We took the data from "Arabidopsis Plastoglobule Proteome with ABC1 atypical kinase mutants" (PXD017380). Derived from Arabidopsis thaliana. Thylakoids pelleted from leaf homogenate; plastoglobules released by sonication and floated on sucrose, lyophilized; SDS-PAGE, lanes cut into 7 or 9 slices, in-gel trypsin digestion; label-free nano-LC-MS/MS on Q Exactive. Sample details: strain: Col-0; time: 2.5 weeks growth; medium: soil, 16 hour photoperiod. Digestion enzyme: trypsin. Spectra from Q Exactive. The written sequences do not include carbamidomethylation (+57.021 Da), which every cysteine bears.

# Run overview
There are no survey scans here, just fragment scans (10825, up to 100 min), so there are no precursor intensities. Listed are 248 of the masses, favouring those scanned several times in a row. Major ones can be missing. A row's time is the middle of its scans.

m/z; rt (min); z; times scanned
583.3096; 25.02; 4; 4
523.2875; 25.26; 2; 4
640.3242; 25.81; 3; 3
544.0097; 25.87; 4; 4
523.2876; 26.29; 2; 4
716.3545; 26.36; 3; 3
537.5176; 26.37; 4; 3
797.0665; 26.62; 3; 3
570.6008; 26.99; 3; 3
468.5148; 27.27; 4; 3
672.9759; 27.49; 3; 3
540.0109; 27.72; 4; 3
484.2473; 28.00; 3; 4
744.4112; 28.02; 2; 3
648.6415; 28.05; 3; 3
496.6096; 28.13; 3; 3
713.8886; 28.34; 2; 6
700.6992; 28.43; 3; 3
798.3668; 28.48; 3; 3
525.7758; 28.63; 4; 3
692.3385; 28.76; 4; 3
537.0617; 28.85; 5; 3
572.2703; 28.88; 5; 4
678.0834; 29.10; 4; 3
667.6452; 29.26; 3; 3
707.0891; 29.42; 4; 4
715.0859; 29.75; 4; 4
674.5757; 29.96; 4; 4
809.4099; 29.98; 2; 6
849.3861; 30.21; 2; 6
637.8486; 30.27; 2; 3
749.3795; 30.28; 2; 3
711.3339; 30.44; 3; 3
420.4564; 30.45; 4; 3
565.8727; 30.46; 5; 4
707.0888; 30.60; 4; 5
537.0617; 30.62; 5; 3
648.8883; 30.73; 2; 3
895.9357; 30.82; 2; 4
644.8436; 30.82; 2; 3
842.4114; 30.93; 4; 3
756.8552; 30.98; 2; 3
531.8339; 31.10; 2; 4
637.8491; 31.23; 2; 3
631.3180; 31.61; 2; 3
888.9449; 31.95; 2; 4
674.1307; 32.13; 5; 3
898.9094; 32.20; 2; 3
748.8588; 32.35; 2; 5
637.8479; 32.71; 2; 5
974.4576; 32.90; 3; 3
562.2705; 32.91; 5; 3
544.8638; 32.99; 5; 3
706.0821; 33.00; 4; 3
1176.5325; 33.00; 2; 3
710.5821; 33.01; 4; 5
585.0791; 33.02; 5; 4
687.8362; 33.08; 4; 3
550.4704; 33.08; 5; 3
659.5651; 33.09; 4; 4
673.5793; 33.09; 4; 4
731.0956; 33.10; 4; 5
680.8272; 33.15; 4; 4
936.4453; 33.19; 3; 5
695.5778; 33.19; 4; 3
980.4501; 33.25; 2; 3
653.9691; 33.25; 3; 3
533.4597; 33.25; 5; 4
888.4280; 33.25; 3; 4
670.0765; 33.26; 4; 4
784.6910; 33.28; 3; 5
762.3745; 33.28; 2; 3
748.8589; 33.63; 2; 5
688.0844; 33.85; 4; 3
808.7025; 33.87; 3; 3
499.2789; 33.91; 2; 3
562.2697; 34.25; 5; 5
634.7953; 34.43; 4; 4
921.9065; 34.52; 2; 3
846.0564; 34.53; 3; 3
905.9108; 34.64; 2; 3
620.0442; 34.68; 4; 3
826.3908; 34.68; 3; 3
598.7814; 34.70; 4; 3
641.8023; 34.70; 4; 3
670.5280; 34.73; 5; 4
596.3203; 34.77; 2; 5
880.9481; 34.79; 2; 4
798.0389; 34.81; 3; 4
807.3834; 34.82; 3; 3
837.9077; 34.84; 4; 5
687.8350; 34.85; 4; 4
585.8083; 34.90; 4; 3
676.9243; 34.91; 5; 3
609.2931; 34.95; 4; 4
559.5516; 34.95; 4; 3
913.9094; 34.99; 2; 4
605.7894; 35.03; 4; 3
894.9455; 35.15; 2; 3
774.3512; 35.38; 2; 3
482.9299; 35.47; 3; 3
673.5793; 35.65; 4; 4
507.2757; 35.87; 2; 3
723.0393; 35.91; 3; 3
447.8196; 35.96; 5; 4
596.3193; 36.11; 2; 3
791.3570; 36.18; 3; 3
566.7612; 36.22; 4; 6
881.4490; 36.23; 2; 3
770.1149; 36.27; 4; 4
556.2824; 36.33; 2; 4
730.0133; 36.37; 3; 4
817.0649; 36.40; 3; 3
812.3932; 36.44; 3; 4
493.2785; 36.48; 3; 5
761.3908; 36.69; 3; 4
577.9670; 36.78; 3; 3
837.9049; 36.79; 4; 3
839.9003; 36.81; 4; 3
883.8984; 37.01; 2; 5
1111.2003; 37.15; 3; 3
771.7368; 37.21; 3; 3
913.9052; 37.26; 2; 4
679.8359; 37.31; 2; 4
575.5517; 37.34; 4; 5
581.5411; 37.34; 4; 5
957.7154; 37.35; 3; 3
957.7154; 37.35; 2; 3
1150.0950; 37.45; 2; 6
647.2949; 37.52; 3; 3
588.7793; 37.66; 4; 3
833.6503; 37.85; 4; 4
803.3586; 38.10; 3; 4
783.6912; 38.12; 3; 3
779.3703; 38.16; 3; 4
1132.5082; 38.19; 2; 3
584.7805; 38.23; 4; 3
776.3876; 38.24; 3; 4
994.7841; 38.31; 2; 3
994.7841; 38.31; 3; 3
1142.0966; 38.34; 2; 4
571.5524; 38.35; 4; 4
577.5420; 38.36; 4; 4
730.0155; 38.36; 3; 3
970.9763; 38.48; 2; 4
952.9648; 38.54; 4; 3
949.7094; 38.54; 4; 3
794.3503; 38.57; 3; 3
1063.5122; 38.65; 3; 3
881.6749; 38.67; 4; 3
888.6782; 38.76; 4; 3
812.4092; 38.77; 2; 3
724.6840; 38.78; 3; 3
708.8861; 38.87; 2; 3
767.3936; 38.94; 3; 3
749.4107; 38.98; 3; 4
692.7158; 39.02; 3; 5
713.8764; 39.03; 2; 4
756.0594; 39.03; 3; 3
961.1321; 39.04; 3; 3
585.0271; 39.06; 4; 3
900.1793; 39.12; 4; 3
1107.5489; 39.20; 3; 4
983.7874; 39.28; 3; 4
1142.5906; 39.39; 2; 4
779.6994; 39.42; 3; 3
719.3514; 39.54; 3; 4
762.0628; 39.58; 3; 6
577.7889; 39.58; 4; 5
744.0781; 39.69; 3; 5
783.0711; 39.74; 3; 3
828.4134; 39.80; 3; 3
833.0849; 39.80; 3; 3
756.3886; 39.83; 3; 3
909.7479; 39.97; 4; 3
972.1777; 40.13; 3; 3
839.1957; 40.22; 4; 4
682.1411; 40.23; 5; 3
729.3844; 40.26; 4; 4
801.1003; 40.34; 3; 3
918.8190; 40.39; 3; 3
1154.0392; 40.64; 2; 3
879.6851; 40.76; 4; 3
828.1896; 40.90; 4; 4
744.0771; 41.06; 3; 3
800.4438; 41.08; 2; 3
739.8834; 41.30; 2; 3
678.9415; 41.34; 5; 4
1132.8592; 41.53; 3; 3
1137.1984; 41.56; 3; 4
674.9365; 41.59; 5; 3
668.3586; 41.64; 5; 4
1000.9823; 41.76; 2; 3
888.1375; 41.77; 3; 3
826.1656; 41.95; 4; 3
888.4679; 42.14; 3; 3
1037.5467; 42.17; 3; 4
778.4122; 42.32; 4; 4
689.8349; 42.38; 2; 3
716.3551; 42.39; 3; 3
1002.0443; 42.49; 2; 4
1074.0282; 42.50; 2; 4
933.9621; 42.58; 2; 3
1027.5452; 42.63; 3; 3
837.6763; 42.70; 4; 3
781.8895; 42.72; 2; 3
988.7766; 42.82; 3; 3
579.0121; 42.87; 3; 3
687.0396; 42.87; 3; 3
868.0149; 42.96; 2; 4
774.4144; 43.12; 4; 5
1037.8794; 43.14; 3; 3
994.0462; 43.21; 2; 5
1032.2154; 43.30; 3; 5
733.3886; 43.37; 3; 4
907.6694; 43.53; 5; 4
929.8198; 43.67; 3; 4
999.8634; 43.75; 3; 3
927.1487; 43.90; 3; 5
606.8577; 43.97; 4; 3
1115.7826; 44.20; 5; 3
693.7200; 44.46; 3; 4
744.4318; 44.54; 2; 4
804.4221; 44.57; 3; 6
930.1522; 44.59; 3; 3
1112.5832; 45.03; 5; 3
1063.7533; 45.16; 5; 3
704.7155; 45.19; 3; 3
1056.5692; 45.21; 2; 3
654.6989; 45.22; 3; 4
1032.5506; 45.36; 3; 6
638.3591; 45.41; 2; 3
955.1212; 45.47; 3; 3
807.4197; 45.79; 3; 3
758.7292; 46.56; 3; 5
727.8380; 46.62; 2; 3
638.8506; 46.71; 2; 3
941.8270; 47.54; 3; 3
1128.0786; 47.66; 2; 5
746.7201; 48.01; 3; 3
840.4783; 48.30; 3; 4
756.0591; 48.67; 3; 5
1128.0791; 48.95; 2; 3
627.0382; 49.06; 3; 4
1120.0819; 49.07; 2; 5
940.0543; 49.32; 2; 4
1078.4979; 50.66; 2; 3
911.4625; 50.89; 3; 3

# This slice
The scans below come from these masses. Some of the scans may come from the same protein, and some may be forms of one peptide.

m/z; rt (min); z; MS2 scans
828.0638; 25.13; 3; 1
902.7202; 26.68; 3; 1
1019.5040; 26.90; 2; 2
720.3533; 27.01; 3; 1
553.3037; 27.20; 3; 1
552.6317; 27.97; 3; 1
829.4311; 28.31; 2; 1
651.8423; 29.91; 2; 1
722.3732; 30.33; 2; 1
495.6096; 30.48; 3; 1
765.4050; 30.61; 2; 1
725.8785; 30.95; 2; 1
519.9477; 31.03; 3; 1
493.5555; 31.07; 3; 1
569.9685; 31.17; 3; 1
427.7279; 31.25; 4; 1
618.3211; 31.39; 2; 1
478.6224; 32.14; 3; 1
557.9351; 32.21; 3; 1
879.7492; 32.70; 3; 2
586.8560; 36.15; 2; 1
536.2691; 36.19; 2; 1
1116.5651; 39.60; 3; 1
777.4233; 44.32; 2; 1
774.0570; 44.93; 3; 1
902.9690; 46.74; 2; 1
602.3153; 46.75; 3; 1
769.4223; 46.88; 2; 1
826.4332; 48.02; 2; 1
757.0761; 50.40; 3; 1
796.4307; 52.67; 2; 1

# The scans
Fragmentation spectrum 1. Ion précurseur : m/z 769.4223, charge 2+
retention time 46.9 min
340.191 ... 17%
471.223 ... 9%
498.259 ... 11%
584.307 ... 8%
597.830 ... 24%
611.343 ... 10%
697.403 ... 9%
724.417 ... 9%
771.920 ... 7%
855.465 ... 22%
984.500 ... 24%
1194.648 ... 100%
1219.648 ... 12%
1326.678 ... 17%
Best match: VIMPLEMILTSYK
Estimated confidence: 99%
Close rivals: nothing close
Identified fragments: 498.259 -> y4; 597.830 -> y10(2+); 611.343 -> y5; 697.403 -> internal PLEMIL; 724.417 -> y6; 855.465 -> y7; 984.500 -> y8; 1194.648 -> y10

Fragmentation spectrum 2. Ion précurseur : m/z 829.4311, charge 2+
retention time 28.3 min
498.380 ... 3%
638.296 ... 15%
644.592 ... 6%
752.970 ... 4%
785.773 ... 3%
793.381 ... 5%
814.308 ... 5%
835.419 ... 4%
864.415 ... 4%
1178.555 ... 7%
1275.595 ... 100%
Best match: ALVVPAENATSTASGNR
Estimated confidence: 90%
Close rivals: nothing close
Identified fragments: 638.296 -> y13(2+); 793.381 -> y8; 864.415 -> y9; 1178.555 -> y12; 1275.595 -> y13

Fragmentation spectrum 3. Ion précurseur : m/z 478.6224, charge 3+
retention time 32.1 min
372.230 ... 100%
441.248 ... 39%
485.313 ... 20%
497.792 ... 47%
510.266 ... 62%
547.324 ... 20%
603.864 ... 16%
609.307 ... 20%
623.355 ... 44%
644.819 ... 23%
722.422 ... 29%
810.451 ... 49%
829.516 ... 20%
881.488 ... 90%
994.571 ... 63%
Best match: NILVIASTHIPQK
Estimated confidence: 99%
Close rivals: nothing close
Identified fragments: 372.230 -> y3; 441.248 -> y8(2+); 485.313 -> y4; 497.792 -> y9(2+); 547.324 -> y10(2+); 603.864 -> y11(2+); 810.451 -> y7; 881.488 -> y8; 994.571 -> y9

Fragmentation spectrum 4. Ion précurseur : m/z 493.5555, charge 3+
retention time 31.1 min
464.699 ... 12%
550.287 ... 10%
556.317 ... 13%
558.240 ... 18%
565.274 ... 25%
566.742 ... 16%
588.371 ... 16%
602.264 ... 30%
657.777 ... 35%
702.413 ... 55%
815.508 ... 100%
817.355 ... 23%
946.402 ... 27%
Best match: FQAWEDHFNER
Estimated confidence: 99%
Close rivals: nothing close
Identified fragments: 464.699 -> y7-H2O(2+); 565.274 -> y4; 566.742 -> y8(2+); 602.264 -> y9(2+); 657.777 -> y10-NH3(2+); 817.355 -> y6; 946.402 -> y7

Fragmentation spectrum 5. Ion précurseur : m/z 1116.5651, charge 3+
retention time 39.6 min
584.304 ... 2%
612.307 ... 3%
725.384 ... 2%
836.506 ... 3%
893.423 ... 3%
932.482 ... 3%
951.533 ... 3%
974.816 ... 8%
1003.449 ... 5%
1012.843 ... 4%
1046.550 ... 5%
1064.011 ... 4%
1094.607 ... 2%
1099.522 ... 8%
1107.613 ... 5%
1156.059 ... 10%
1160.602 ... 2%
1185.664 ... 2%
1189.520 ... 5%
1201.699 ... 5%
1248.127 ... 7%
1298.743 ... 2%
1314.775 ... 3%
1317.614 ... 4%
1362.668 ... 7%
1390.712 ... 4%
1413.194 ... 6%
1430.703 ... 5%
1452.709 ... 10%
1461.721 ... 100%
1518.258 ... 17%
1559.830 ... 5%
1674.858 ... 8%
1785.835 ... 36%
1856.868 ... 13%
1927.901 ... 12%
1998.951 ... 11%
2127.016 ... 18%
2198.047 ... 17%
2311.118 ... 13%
Best match: NVVLPTGGDAIIAGAAAAPEEIKADAENGEAGEAR
Estimated confidence: 90%
Close rivals: nothing close
Identified fragments: 893.423 -> y17(2+); 1003.449 -> y10; 1064.011 -> y22(2+); 1099.522 -> y23(2+); 1156.059 -> y24(2+); 1189.520 -> y12; 1248.127 -> y26(2+); 1317.614 -> y13; 1362.668 -> y29(2+); 1413.194 -> y30(2+); 1430.703 -> y14; 1452.709 -> y31-H2O(2+); 1461.721 -> y31(2+); 1518.258 -> y32(2+); 1785.835 -> y17; 1856.868 -> y18; 1927.901 -> y19; 1998.951 -> y20; 2127.016 -> y22; 2198.047 -> y23; 2311.118 -> y24

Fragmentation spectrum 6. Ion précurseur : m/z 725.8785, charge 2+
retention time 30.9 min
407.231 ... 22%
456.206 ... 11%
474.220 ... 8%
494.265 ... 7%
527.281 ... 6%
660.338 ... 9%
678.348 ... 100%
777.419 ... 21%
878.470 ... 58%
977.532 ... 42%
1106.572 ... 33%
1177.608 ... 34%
Best match: SSVAEVTVPSSPYK
Estimated confidence: 99%
Close rivals: nothing close
Identified fragments: 407.231 -> y3; 456.206 -> b5-H2O; 474.220 -> b5; 494.265 -> y4; 660.338 -> y6-H2O; 678.348 -> y6; 777.419 -> y7; 878.470 -> y8; 977.532 -> y9; 1106.572 -> y10; 1177.608 -> y11

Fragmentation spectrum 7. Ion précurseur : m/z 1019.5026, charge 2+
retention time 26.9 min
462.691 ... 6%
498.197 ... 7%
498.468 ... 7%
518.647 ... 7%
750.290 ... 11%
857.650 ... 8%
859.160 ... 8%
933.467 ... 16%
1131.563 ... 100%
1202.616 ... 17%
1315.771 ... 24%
Best match: LSSSSSSSLAPTPPSSSTTTR
Estimated confidence: 60%
Close rivals: nothing close
Identified fragments: 933.467 -> y9; 1131.563 -> y11; 1202.616 -> y12

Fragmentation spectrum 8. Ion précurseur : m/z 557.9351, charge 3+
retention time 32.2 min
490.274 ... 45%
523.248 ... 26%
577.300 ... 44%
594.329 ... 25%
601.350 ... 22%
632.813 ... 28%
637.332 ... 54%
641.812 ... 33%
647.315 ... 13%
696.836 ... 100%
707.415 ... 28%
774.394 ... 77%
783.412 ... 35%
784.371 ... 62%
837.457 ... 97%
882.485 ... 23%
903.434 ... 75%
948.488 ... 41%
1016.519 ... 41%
Best match: NFQEHLEHFVSER
Estimated confidence: 99%
Close rivals: nothing close
Identified fragments: 577.300 -> y9(2+); 632.813 -> y10-H2O(2+); 637.332 -> y5; 641.812 -> y10(2+); 696.836 -> y11-H2O(2+); 774.394 -> y6; 903.434 -> y7; 1016.519 -> y8

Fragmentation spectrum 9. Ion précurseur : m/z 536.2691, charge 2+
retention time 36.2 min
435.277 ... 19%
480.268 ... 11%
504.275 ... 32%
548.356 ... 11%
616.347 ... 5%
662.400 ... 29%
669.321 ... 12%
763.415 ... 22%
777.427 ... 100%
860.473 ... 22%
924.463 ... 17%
Best match: FM[Oxidation]DNLFLR
Estimated confidence: 99%
Close rivals: nothing close
Identified fragments: 435.277 -> y3; 548.356 -> y4; 662.400 -> y5; 777.427 -> y6; 924.463 -> y7

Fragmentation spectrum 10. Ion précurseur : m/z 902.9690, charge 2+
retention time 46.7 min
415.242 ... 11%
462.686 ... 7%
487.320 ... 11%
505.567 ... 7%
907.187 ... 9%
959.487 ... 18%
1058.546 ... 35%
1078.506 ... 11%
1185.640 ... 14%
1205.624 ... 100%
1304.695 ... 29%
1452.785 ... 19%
Best match: NAPAFVFVDEIDAIAGR
Estimated confidence: 90%
Close rivals: nothing close
Identified fragments: 959.487 -> y9; 1058.546 -> y10; 1205.624 -> y11; 1304.695 -> y12

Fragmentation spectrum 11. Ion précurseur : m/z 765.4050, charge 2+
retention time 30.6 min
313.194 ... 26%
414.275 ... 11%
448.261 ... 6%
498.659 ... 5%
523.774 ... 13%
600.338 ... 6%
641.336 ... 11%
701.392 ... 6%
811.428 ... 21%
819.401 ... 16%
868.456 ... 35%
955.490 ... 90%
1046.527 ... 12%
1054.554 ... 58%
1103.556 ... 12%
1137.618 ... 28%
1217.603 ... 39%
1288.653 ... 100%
Best match: LQAYVSGPNGEGPLK
Estimated confidence: 99%
Close rivals: nothing close
Identified fragments: 414.275 -> y4; 600.338 -> y6; 811.428 -> y8; 868.456 -> y9; 955.490 -> y10; 1054.554 -> y11; 1217.603 -> y12; 1288.653 -> y13

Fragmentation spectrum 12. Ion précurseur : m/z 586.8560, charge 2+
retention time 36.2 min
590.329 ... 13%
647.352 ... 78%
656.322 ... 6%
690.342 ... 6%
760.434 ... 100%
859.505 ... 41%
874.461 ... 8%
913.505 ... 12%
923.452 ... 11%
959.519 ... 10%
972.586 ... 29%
Best match: SILVIGSIGTGR
Estimated confidence: 90%
Close rivals: nothing close
Identified fragments: 590.329 -> y6; 647.352 -> y7; 760.434 -> y8; 859.505 -> y9; 972.586 -> y10

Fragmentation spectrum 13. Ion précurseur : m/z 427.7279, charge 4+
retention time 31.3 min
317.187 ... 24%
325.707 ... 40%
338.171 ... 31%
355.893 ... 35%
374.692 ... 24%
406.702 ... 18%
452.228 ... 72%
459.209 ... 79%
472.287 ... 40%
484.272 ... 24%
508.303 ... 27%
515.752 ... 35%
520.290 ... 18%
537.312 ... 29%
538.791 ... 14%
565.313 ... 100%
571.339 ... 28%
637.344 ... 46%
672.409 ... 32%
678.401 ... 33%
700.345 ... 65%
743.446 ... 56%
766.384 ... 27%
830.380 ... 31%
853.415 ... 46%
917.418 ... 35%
Best match: SLHNLLLSEEM[Oxidation]IHR
Estimated confidence: 90%
Close rivals: nothing close
Identified fragments: 452.228 -> b4; 459.209 -> y7(2+); 508.303 -> y4-CH4SO; 515.752 -> y8(2+); 537.312 -> a5; 565.313 -> b5; 637.344 -> y5-CH4SO; 678.401 -> b6; 766.384 -> y6-CH4SO; 830.380 -> y6; 853.415 -> y7-CH4SO; 917.418 -> y7

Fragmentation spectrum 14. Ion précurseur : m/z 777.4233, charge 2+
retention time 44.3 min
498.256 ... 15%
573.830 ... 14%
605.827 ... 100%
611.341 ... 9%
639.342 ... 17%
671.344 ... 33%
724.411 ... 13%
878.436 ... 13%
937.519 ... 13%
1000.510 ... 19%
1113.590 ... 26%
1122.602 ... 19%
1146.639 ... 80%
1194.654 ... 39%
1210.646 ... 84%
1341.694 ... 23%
Compared with scan 1, this peptide measures about 16.00 Da heavier. Recurring here: that scan's y4 and y5. Shifted by that mass, divided by the ion's charge: scan 1's y8 to 1000.510, y10 to 1210.646, y10(2+) to 605.827.
Best match: VIMPLEM[Oxidation]ILTSYK
Estimated confidence: 99%
Close rivals: nothing close
Identified fragments: 498.256 -> y4; 573.830 -> y10-CH4SO(2+); 605.827 -> y10(2+); 611.341 -> y5; 639.342 -> y11-CH4SO(2+); 671.344 -> y11(2+); 1000.510 -> y8; 1113.590 -> y9; 1146.639 -> y10-CH4SO; 1210.646 -> y10; 1341.694 -> y11

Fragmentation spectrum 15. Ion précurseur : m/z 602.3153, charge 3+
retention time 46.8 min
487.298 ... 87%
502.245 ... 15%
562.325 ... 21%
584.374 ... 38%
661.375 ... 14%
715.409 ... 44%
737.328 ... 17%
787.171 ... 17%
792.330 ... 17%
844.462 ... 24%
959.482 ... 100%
Best match: NAPAFVFVDEIDAIAGR
Estimated confidence: 90%
Close rivals: nothing close
Identified fragments: 487.298 -> y5; 661.375 -> internal PAFVFV; 715.409 -> y7; 844.462 -> y8; 959.482 -> y9

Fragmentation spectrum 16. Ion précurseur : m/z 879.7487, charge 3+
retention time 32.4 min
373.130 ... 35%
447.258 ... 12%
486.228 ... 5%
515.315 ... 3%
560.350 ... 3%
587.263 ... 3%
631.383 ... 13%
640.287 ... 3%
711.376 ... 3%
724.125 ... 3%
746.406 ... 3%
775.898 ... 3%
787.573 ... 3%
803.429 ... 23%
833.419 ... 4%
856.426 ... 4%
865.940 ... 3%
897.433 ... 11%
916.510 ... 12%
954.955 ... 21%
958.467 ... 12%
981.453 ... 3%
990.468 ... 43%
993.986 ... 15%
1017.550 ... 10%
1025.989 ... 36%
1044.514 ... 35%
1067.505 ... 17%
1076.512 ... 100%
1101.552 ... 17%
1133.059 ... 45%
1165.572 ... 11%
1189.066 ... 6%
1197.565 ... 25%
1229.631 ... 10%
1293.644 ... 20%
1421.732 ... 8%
Best match: NEEITAADENEKEM[Oxidation]TLGDALTQAK
Estimated confidence: 99%
Close rivals: nothing close
Identified fragments: 373.130 -> b3; 447.258 -> y4; 486.228 -> b4; 560.350 -> y5; 587.263 -> b5; 631.383 -> y6; 640.287 -> b6-H2O; 711.376 -> y13(2+); 746.406 -> y7; 775.898 -> y14(2+); 803.429 -> y8; 897.433 -> y16(2+); 916.510 -> y9; 954.955 -> y17(2+); 958.467 -> y18-CH4SO(2+); 981.453 -> y18-H2O(2+); 990.468 -> y18(2+); 993.986 -> y19-CH4SO(2+); 1017.550 -> y10; 1025.989 -> y19(2+); 1044.514 -> y20-CH4SO(2+); 1067.505 -> y20-H2O(2+); 1076.512 -> y20(2+); 1133.059 -> y21(2+); 1165.572 -> y22-CH4SO(2+); 1189.066 -> y22-NH3(2+); 1197.565 -> y22(2+); 1293.644 -> y12; 1421.732 -> y13

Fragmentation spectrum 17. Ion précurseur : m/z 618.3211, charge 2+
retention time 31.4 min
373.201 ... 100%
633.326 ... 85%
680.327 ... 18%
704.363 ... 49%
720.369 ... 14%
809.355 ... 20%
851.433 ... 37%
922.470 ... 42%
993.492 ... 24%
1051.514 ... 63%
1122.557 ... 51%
Best match: IAEAFAPYPEK
Estimated confidence: 99%
Close rivals: nothing close
Identified fragments: 633.326 -> y5; 704.363 -> y6; 851.433 -> y7; 922.470 -> y8; 1051.514 -> y9; 1122.557 -> y10

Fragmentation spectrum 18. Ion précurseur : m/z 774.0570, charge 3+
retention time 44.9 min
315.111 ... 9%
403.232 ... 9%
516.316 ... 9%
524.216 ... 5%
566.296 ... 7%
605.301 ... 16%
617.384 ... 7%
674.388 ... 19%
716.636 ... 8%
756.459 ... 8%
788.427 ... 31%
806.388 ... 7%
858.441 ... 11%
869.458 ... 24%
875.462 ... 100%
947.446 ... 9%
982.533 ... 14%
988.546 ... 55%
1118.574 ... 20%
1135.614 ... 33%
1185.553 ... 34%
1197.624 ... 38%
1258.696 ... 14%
Best match: SESYQYLSNLFISNGTLLDR
Estimated confidence: 90%
Close rivals: nothing close
Identified fragments: 403.232 -> y3; 516.316 -> y4; 674.388 -> y6; 788.427 -> y7; 858.441 -> y8-NH3; 875.462 -> y8; 988.546 -> y9; 1135.614 -> y10; 1185.553 -> b10

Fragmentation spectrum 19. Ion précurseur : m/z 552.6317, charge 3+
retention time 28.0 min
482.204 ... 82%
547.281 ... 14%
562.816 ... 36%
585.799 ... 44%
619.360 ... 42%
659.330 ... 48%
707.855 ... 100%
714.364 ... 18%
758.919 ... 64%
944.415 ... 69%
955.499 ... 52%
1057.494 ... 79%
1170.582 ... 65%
Best match: LKPFLLDDHNTSQK
Estimated confidence: 90%
Close rivals: nothing close
Identified fragments: 585.799 -> y10(2+); 659.330 -> y11(2+); 707.855 -> y12(2+); 714.364 -> y6; 944.415 -> y8; 1057.494 -> y9; 1170.582 -> y10

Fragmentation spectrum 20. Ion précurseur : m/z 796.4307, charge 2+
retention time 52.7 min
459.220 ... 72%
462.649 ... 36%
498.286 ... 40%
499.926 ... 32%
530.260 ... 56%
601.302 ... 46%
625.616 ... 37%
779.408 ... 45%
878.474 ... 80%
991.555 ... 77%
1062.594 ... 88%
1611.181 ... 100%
Best match: [Gln->pyro-Glu]-QSLFAALVQEYALR
Estimated confidence: 90%
Close rivals: nothing close
Identified fragments: 459.220 -> b4; 530.260 -> b5; 601.302 -> b6; 779.408 -> y6; 878.474 -> y7; 991.555 -> y8; 1062.594 -> y9

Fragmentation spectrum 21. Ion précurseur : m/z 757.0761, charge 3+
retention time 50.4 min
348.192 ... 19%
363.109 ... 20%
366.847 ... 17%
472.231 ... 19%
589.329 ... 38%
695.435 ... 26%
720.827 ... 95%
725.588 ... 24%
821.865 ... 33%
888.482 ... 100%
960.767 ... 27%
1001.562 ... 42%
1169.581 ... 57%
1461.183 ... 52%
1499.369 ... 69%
Best match: VLDSNVNQALDVLADILQNSK
Estimated confidence: 90%
Close rivals: nothing close
Identified fragments: 348.192 -> y3; 589.329 -> y5; 888.482 -> y8; 1001.562 -> y9; 1169.581 -> b11

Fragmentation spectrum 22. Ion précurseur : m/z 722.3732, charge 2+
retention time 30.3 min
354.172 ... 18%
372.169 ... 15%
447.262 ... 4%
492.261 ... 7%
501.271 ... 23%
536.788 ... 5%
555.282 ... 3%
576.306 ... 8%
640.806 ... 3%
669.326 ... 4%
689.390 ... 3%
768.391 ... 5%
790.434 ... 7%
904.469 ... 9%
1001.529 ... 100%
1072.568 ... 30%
Best match: EEIAPNTLENVSK
Estimated confidence: 99%
Close rivals: nothing close
Identified fragments: 354.172 -> b3-H2O; 447.262 -> y4; 492.261 -> y9-H2O(2+); 501.271 -> y9(2+); 536.788 -> y10(2+); 555.282 -> internal PNTLE; 576.306 -> y5; 669.326 -> internal PNTLEN; 689.390 -> y6; 790.434 -> y7; 904.469 -> y8; 1001.529 -> y9; 1072.568 -> y10

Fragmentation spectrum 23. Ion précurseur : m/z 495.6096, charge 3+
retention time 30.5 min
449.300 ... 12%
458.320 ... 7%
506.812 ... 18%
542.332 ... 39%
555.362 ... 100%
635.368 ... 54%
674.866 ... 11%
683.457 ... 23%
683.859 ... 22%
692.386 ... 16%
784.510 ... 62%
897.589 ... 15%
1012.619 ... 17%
Best match: TNGEADITKPLLGR
Estimated confidence: 99%
Close rivals: nothing close
Identified fragments: 449.300 -> y8(2+); 506.812 -> y9(2+); 542.332 -> y10(2+); 555.362 -> y5; 635.368 -> y12(2+); 683.457 -> y6; 692.386 -> y13(2+); 784.510 -> y7; 897.589 -> y8; 1012.619 -> y9

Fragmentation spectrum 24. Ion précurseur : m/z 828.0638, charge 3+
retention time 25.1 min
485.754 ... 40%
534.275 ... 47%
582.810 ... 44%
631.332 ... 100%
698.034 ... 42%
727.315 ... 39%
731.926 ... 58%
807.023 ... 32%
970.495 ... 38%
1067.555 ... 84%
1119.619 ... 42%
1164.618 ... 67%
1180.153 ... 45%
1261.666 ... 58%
Best match: AEATSAAPSSSSSSPPPPPSASGPTTR
Estimated confidence: 60%
Close rivals: nothing close
Identified fragments: 485.754 -> y10(2+); 534.275 -> y11(2+); 582.810 -> y12(2+); 631.332 -> y13(2+); 970.495 -> y10; 1067.555 -> y11; 1164.618 -> y12; 1261.666 -> y13

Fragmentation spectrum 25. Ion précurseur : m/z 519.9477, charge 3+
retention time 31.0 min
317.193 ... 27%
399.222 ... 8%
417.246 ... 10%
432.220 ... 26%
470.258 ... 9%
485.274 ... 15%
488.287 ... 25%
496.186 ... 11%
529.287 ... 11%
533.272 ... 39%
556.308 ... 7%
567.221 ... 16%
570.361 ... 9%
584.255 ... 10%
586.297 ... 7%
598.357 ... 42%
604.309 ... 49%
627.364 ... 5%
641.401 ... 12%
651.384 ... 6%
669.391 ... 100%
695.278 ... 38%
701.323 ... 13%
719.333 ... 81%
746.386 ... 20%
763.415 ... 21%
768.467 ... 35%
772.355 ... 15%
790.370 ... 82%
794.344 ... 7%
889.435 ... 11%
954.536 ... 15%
Best match: KADIGIAVADATDAAR
Estimated confidence: 99%
Close rivals: nothing close
Identified fragments: 317.193 -> y3; 399.222 -> internal DIGI; 432.220 -> y4; 485.274 -> b5; 533.272 -> y5; 570.361 -> a6; 586.297 -> y6-H2O; 598.357 -> b6; 604.309 -> y6; 641.401 -> a7; 651.384 -> b7-H2O; 669.391 -> b7; 701.323 -> y7-H2O; 719.333 -> y7; 768.467 -> b8; 772.355 -> y8-H2O; 790.370 -> y8; 889.435 -> y9; 954.536 -> b10

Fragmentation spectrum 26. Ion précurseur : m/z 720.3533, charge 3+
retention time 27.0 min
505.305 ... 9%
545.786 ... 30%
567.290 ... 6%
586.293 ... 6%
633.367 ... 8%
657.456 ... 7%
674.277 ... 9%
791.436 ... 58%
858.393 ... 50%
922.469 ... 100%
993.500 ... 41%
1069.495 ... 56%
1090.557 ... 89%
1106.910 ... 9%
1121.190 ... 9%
Best match: IAQGSQSADPNPAMASQTASVK
Estimated confidence: 90%
Close rivals: nothing close
Identified fragments: 505.305 -> y5; 545.786 -> y11(2+); 567.290 -> b6-H2O; 633.367 -> y6; 791.436 -> y8; 858.393 -> b9; 922.469 -> y9; 993.500 -> y10; 1069.495 -> b11; 1090.557 -> y11

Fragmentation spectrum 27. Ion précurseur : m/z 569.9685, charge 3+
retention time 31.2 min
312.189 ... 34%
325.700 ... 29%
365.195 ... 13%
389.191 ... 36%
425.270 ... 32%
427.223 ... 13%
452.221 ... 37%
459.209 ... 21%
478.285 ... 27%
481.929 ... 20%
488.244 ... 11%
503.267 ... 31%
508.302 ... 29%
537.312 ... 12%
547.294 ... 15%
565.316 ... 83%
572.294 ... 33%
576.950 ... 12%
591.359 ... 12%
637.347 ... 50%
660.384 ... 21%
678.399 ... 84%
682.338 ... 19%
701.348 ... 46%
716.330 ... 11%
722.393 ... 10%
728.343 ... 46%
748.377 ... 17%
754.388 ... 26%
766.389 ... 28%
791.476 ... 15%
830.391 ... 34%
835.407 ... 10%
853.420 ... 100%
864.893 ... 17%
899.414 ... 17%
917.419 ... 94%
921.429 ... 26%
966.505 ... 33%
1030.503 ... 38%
Same neutral mass as scan 13, in a different charge state and at about the same time. Shared peaks include that scan's b4, b5, b6, y6, y7 and y7(2+).
Best match: SLHNLLLSEEM[Oxidation]IHR
Estimated confidence: 99%
Close rivals: nothing close
Identified fragments: 365.195 -> internal LHN; 425.270 -> y3; 452.221 -> b4; 459.209 -> y7(2+); 503.267 -> y12(3+); 508.302 -> y4-CH4SO; 547.294 -> b5-H2O; 565.316 -> b5; 572.294 -> y4; 637.347 -> y5-CH4SO; 660.384 -> b6-H2O; 678.399 -> b6; 701.348 -> y5; 722.393 -> y12-CH4SO(2+); 754.388 -> y12(2+); 766.389 -> y6-CH4SO; 791.476 -> b7; 830.391 -> y6; 853.420 -> y7-CH4SO; 899.414 -> y7-H2O; 917.419 -> y7; 966.505 -> y8-CH4SO; 1030.503 -> y8

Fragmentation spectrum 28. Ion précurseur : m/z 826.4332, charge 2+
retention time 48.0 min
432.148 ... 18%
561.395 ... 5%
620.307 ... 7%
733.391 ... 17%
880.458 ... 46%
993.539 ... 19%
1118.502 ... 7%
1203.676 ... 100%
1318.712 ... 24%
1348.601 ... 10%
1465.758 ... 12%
Best match: WFDPLIFLSQTER
Estimated confidence: 99%
Close rivals: nothing close
Identified fragments: 620.307 -> y5; 733.391 -> y6; 880.458 -> y7; 993.539 -> y8; 1203.676 -> y10; 1318.712 -> y11; 1465.758 -> y12

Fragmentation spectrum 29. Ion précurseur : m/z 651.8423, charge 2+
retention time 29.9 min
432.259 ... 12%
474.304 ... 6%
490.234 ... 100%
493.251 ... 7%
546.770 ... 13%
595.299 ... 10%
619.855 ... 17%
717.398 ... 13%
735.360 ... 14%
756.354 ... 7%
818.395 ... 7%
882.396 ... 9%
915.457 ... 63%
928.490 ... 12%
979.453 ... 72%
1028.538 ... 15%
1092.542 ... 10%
Best match: LPLPM[Oxidation]STDVASR
Estimated confidence: 99%
Close rivals: nothing close
Identified fragments: 432.259 -> y4; 490.234 -> y9(2+); 546.770 -> y10(2+); 595.299 -> y11(2+); 735.360 -> y7; 882.396 -> y8; 915.457 -> y9-CH4SO; 979.453 -> y9; 1028.538 -> y10-CH4SO; 1092.542 -> y10

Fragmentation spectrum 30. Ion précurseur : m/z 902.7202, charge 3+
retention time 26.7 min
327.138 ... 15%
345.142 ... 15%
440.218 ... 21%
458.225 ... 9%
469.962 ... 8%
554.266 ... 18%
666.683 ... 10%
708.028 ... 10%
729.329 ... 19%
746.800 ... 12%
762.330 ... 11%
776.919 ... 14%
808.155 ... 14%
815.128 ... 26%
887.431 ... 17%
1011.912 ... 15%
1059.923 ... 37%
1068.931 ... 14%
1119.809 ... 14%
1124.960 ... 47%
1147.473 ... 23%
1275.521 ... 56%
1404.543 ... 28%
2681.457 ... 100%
Best match: NTELLNNTAEDSEGASSEDSSDQHR
Estimated confidence: 90%
Close rivals: nothing close
Identified fragments: 345.142 -> b3; 440.218 -> b4-H2O; 458.225 -> b4; 729.329 -> y6; 1059.923 -> y20-NH3(2+); 1124.960 -> y21(2+); 1147.473 -> y10; 1275.521 -> y12

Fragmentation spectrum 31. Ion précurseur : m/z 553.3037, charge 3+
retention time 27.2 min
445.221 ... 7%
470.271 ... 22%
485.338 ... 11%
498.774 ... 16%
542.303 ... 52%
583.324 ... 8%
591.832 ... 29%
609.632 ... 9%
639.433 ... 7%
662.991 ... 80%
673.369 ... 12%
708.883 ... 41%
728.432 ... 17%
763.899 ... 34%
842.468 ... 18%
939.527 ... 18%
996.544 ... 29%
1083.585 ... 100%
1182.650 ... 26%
Relative to scan 11, the neutral mass is about 128.09 Da heavier. Shifted by that mass: scan 11's y6 to 728.432 (y7 here), y8 to 939.527 (y9 here), y9 to 996.544 (y10 here), y10 to 1083.585 (y11 here), y11 to 1182.650 (y12 here).
Best match: LQAYVSGPNGEGPLKK
Estimated confidence: 99%
Close rivals: nothing close
Identified fragments: 470.271 -> y9(2+); 485.338 -> y4; 498.774 -> y10(2+); 542.303 -> y11(2+); 583.324 -> y12-NH3(2+); 591.832 -> y12(2+); 673.369 -> y13(2+); 708.883 -> y14(2+); 728.432 -> y7; 763.899 -> y15-H2O(2+); 842.468 -> y8; 939.527 -> y9; 996.544 -> y10; 1083.585 -> y11; 1182.650 -> y12

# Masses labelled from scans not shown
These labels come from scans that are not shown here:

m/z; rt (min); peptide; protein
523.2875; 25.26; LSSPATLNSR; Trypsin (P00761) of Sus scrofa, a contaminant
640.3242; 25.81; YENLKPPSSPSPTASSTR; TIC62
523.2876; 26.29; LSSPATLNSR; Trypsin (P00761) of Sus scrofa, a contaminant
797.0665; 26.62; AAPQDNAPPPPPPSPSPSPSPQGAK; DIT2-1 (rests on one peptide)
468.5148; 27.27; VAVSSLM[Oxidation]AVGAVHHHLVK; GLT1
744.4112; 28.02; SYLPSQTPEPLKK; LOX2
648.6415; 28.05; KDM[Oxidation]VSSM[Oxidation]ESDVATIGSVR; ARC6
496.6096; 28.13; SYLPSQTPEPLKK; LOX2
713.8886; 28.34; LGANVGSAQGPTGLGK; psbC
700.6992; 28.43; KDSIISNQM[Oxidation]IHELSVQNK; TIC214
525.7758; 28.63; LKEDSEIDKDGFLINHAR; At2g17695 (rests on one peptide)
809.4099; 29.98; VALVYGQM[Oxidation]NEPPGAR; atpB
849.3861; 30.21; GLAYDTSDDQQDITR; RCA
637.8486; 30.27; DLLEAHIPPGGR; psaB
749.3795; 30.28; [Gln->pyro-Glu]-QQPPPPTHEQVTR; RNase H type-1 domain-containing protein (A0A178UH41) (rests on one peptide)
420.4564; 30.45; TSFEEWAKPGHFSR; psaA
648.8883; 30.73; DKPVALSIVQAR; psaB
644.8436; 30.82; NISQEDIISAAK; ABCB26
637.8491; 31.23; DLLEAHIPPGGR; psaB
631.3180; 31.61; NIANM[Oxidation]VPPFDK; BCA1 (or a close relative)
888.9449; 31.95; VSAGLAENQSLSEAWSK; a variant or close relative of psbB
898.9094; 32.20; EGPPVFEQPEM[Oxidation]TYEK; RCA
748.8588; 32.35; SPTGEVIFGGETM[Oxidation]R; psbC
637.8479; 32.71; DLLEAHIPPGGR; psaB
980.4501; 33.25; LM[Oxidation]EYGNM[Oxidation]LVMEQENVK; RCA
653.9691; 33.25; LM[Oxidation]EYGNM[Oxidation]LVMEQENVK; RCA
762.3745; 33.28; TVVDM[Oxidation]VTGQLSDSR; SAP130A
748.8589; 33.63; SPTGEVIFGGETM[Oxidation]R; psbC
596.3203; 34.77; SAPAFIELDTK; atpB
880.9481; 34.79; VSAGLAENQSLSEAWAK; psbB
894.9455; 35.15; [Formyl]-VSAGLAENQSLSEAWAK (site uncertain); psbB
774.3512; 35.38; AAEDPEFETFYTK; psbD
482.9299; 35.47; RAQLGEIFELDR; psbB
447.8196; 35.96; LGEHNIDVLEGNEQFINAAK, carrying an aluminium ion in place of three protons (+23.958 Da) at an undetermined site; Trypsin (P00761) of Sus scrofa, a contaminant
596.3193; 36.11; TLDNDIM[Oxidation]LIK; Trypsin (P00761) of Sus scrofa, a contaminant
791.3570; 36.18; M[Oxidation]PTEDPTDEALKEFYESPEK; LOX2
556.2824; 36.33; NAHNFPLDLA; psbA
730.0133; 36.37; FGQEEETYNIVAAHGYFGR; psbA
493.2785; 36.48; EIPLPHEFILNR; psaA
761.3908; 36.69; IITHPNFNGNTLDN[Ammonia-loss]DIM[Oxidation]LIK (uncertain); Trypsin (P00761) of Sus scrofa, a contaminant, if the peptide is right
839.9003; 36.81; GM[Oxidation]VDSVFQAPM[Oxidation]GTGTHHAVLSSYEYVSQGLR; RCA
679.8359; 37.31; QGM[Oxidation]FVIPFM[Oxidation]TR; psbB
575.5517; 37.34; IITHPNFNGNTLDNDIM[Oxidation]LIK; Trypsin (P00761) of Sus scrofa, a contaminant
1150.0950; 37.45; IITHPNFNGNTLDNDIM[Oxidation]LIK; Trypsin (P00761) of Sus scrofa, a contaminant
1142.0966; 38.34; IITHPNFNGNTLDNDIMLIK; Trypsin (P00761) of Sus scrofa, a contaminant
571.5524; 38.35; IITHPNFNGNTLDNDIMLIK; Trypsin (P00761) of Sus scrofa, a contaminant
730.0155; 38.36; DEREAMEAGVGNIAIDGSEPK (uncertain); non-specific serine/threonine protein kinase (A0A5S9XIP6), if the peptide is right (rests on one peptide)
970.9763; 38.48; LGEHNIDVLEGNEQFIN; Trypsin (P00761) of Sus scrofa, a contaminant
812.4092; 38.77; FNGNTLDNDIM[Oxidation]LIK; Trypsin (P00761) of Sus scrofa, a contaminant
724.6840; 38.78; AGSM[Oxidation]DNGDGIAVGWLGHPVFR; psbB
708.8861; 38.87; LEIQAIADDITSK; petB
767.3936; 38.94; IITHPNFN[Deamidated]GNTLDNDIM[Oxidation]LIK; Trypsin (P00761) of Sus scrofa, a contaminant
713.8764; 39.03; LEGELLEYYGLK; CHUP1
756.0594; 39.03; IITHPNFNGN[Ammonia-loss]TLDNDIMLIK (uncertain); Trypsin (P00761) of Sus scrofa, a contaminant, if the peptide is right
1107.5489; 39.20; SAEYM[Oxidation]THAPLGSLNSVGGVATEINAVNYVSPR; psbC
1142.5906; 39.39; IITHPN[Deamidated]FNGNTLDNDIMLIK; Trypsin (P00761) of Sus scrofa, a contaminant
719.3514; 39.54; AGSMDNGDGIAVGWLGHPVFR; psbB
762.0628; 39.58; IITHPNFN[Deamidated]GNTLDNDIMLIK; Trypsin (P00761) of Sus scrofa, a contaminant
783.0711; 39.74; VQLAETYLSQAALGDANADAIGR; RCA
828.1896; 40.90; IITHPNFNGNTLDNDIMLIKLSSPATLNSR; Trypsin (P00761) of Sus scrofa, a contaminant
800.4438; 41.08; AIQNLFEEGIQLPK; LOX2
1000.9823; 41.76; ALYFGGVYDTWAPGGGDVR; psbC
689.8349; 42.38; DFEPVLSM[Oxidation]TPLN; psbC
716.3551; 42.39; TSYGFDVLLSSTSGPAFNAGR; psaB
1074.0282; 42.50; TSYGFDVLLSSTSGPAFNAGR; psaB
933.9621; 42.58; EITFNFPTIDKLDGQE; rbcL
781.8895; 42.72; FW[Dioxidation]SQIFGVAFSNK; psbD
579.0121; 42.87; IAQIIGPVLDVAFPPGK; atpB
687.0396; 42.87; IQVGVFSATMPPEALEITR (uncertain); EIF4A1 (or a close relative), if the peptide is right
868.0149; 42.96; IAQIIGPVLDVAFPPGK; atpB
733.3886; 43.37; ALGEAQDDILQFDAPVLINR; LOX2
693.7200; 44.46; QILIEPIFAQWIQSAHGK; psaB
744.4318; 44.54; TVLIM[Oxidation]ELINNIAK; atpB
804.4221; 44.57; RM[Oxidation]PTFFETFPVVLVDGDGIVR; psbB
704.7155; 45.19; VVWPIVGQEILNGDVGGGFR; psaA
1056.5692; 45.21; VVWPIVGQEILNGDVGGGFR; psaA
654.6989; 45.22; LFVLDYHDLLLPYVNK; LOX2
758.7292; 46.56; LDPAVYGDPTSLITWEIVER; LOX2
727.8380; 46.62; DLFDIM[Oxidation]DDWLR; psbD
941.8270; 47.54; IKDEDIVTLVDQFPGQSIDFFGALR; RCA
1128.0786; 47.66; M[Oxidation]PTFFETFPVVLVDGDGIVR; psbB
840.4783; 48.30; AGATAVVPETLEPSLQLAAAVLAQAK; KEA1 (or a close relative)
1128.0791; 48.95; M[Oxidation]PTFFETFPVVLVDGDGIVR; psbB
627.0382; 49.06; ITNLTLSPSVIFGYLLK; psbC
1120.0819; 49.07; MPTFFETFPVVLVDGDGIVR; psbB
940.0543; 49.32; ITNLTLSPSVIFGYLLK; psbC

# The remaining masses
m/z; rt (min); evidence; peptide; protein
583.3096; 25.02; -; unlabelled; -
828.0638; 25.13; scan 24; AEATSAAPSSSSSSPPPPPSASGPTTR (uncertain); UPL3, if the peptide is right
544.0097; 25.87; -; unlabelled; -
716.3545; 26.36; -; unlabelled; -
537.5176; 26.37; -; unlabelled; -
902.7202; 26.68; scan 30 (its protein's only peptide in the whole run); NTELLNNTAEDSEGASSEDSSDQHR; hypothetical protein (A0A7G2EWY0) (rests on one peptide)
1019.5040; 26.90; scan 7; LSSSSSSSLAPTPPSSSTTTR (uncertain); UPL3, if the peptide is right
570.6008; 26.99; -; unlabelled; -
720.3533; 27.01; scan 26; IAQGSQSADPNPAMASQTASVK; BIG5
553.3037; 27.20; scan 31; LQAYVSGPNGEGPLKK; NUP155
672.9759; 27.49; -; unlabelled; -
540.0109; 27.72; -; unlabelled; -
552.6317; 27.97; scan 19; LKPFLLDDHNTSQK; ycf2-A
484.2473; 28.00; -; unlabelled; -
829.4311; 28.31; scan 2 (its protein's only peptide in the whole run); ALVVPAENATSTASGNR; HRD1B (rests on one peptide)
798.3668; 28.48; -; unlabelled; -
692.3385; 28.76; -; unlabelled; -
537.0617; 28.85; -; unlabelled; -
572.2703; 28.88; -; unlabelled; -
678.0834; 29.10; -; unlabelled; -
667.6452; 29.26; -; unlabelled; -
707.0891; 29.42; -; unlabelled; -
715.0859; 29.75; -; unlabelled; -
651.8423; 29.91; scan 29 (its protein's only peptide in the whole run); LPLPM[Oxidation]STDVASR; SNX2A (rests on one peptide)
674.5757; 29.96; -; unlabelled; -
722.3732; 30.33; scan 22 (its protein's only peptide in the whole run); EEIAPNTLENVSK; ARM repeat superfamily protein (F4IVJ8) (rests on one peptide)
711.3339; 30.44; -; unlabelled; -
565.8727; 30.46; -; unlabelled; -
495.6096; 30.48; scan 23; TNGEADITKPLLGR; ABCC14
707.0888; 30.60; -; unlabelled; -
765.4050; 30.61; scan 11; LQAYVSGPNGEGPLK; NUP155
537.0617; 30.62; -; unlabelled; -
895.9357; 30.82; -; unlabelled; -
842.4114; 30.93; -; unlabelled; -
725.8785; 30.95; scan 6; SSVAEVTVPSSPYK; BIG5
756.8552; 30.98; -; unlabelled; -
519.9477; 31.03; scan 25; KADIGIAVADATDAAR; AHA2 (or a close relative)
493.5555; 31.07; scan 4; FQAWEDHFNER; ABCC14
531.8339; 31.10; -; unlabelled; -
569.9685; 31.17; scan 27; SLHNLLLSEEM[Oxidation]IHR; ycf2-A
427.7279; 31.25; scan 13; SLHNLLLSEEM[Oxidation]IHR; ycf2-A
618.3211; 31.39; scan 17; IAEAFAPYPEK; UPL3
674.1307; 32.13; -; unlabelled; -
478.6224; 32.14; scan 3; NILVIASTHIPQK; ycf2-A
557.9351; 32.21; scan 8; NFQEHLEHFVSER; ycf2-A
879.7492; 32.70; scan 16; NEEITAADENEKEM[Oxidation]TLGDALTQAK; BIG5
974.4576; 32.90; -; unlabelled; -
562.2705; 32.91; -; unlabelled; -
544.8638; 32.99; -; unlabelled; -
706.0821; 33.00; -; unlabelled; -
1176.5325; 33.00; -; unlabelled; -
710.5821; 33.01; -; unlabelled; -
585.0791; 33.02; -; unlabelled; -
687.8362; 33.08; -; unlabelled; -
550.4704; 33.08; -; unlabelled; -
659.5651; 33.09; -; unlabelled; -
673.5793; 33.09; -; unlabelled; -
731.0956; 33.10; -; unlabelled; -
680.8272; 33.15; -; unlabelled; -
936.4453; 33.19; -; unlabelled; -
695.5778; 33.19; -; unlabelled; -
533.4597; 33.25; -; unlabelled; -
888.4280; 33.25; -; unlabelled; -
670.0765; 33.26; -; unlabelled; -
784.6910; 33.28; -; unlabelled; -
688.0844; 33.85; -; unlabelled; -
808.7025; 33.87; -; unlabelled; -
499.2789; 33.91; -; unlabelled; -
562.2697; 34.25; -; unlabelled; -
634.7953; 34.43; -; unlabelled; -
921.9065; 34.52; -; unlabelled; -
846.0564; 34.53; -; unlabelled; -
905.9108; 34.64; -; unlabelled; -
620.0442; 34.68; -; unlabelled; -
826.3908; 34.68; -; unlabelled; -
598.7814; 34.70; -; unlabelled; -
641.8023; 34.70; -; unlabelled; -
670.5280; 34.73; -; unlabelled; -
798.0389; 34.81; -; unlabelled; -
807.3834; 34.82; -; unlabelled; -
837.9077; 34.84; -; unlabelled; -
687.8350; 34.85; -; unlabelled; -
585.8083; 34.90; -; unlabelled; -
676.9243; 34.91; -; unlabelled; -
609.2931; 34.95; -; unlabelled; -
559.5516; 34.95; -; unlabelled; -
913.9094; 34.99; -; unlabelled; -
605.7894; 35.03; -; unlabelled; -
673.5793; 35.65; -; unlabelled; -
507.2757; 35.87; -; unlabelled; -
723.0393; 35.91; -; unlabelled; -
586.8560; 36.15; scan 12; SILVIGSIGTGR; ycf2-A
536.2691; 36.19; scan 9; FM[Oxidation]DNLFLR; BIG5
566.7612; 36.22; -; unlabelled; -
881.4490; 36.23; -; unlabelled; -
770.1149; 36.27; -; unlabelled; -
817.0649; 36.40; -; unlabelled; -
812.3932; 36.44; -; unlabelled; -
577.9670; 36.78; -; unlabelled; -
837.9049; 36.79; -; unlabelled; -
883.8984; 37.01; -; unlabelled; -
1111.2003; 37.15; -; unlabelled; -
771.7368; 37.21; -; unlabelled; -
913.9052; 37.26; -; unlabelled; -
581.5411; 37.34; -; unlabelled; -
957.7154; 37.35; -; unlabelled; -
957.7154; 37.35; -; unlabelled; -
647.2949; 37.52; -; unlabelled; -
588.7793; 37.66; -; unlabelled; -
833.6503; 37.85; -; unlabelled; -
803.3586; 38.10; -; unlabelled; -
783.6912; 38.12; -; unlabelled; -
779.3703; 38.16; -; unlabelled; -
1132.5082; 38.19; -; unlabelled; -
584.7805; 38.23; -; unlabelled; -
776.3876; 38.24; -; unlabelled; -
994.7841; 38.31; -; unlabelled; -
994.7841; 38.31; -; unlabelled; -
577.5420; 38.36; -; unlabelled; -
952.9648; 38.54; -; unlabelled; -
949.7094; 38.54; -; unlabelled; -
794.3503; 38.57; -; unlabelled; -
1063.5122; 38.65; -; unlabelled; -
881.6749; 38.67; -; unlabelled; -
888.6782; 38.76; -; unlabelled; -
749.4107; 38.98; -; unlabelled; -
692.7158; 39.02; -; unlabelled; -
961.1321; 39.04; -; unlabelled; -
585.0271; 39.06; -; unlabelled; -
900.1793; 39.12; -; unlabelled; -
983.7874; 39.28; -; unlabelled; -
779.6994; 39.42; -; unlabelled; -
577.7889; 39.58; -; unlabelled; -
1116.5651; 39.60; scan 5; NVVLPTGGDAIIAGAAAAPEEIKADAENGEAGEAR; CBF5
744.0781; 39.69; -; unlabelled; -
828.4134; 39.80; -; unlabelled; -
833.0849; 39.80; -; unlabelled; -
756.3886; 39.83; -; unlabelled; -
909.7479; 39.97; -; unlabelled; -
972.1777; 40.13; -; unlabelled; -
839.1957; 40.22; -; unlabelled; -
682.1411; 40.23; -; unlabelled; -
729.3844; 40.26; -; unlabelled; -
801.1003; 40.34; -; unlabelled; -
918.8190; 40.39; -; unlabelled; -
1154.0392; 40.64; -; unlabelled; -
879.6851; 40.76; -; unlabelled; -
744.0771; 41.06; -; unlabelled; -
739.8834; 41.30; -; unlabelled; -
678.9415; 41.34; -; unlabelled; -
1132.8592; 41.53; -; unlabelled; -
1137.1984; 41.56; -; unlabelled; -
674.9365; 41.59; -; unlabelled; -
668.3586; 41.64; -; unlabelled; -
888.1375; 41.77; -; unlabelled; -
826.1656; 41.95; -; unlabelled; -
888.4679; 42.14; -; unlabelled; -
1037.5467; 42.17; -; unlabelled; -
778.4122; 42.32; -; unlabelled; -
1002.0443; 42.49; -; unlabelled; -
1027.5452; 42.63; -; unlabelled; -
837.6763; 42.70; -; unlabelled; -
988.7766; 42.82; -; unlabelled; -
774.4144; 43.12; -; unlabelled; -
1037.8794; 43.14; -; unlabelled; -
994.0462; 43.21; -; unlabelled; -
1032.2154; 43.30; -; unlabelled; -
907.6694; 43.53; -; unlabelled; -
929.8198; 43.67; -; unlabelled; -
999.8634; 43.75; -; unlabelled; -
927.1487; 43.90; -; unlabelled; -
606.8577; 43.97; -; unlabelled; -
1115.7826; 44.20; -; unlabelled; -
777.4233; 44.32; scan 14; VIMPLEM[Oxidation]ILTSYK; CBF5
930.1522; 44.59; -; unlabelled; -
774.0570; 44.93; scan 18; SESYQYLSNLFISNGTLLDR; ycf2-A
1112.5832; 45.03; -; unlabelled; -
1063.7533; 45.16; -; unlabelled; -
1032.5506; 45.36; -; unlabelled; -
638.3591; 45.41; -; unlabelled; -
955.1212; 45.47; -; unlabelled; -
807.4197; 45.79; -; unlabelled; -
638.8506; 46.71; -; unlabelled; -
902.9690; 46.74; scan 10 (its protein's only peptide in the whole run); NAPAFVFVDEIDAIAGR; FTSH12 (rests on one peptide)
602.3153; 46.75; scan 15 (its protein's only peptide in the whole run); NAPAFVFVDEIDAIAGR; FTSH12 (rests on one peptide)
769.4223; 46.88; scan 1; VIMPLEMILTSYK; CBF5
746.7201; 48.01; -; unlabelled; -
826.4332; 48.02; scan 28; WFDPLIFLSQTER; ycf2-A
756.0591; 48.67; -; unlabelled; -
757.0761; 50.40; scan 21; VLDSNVNQALDVLADILQNSK; MPPbeta
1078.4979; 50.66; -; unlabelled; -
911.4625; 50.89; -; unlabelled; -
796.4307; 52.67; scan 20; [Gln->pyro-Glu]-QSLFAALVQEYALR; ABCC14

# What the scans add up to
- Scans 1, 5 and 14: 2 peptides of H/ACA ribonucleoprotein complex subunit 4 (CBF5, Q9LD90). These scans cover residues 276-288 and 406-440 of its 565 residues.
- Scans 3, 8, 12, 13, 18, 19, 27 and 28: 7 peptides of Protein Ycf2 (ycf2-A, P56786). These scans cover residues 791-803, 822-834, 944-957, 1318-1331, 1643-1654, 1785-1797 and 2254-2273 of its 2294 residues.
- Scans 4, 20 and 23: 3 peptides of ABC transporter C family member 14 (ABCC14, Q9LZJ5). These scans cover residues 74-87, 516-526 and 1522-1535 of its 1539 residues.
- Scans 6, 9, 16 and 26: 4 peptides of Brefeldin A-inhibited guanine nucleotide-exchange protein 5 (BIG5, F4IXW2). These scans cover residues 261-284, 498-519, 1489-1496 and 1504-1517 of its 1739 residues.
- Scans 11 and 31: 2 peptides of Nuclear pore complex protein NUP155 (NUP155, F4HXV6). These scans cover residues 276-291 of its 1464 residues.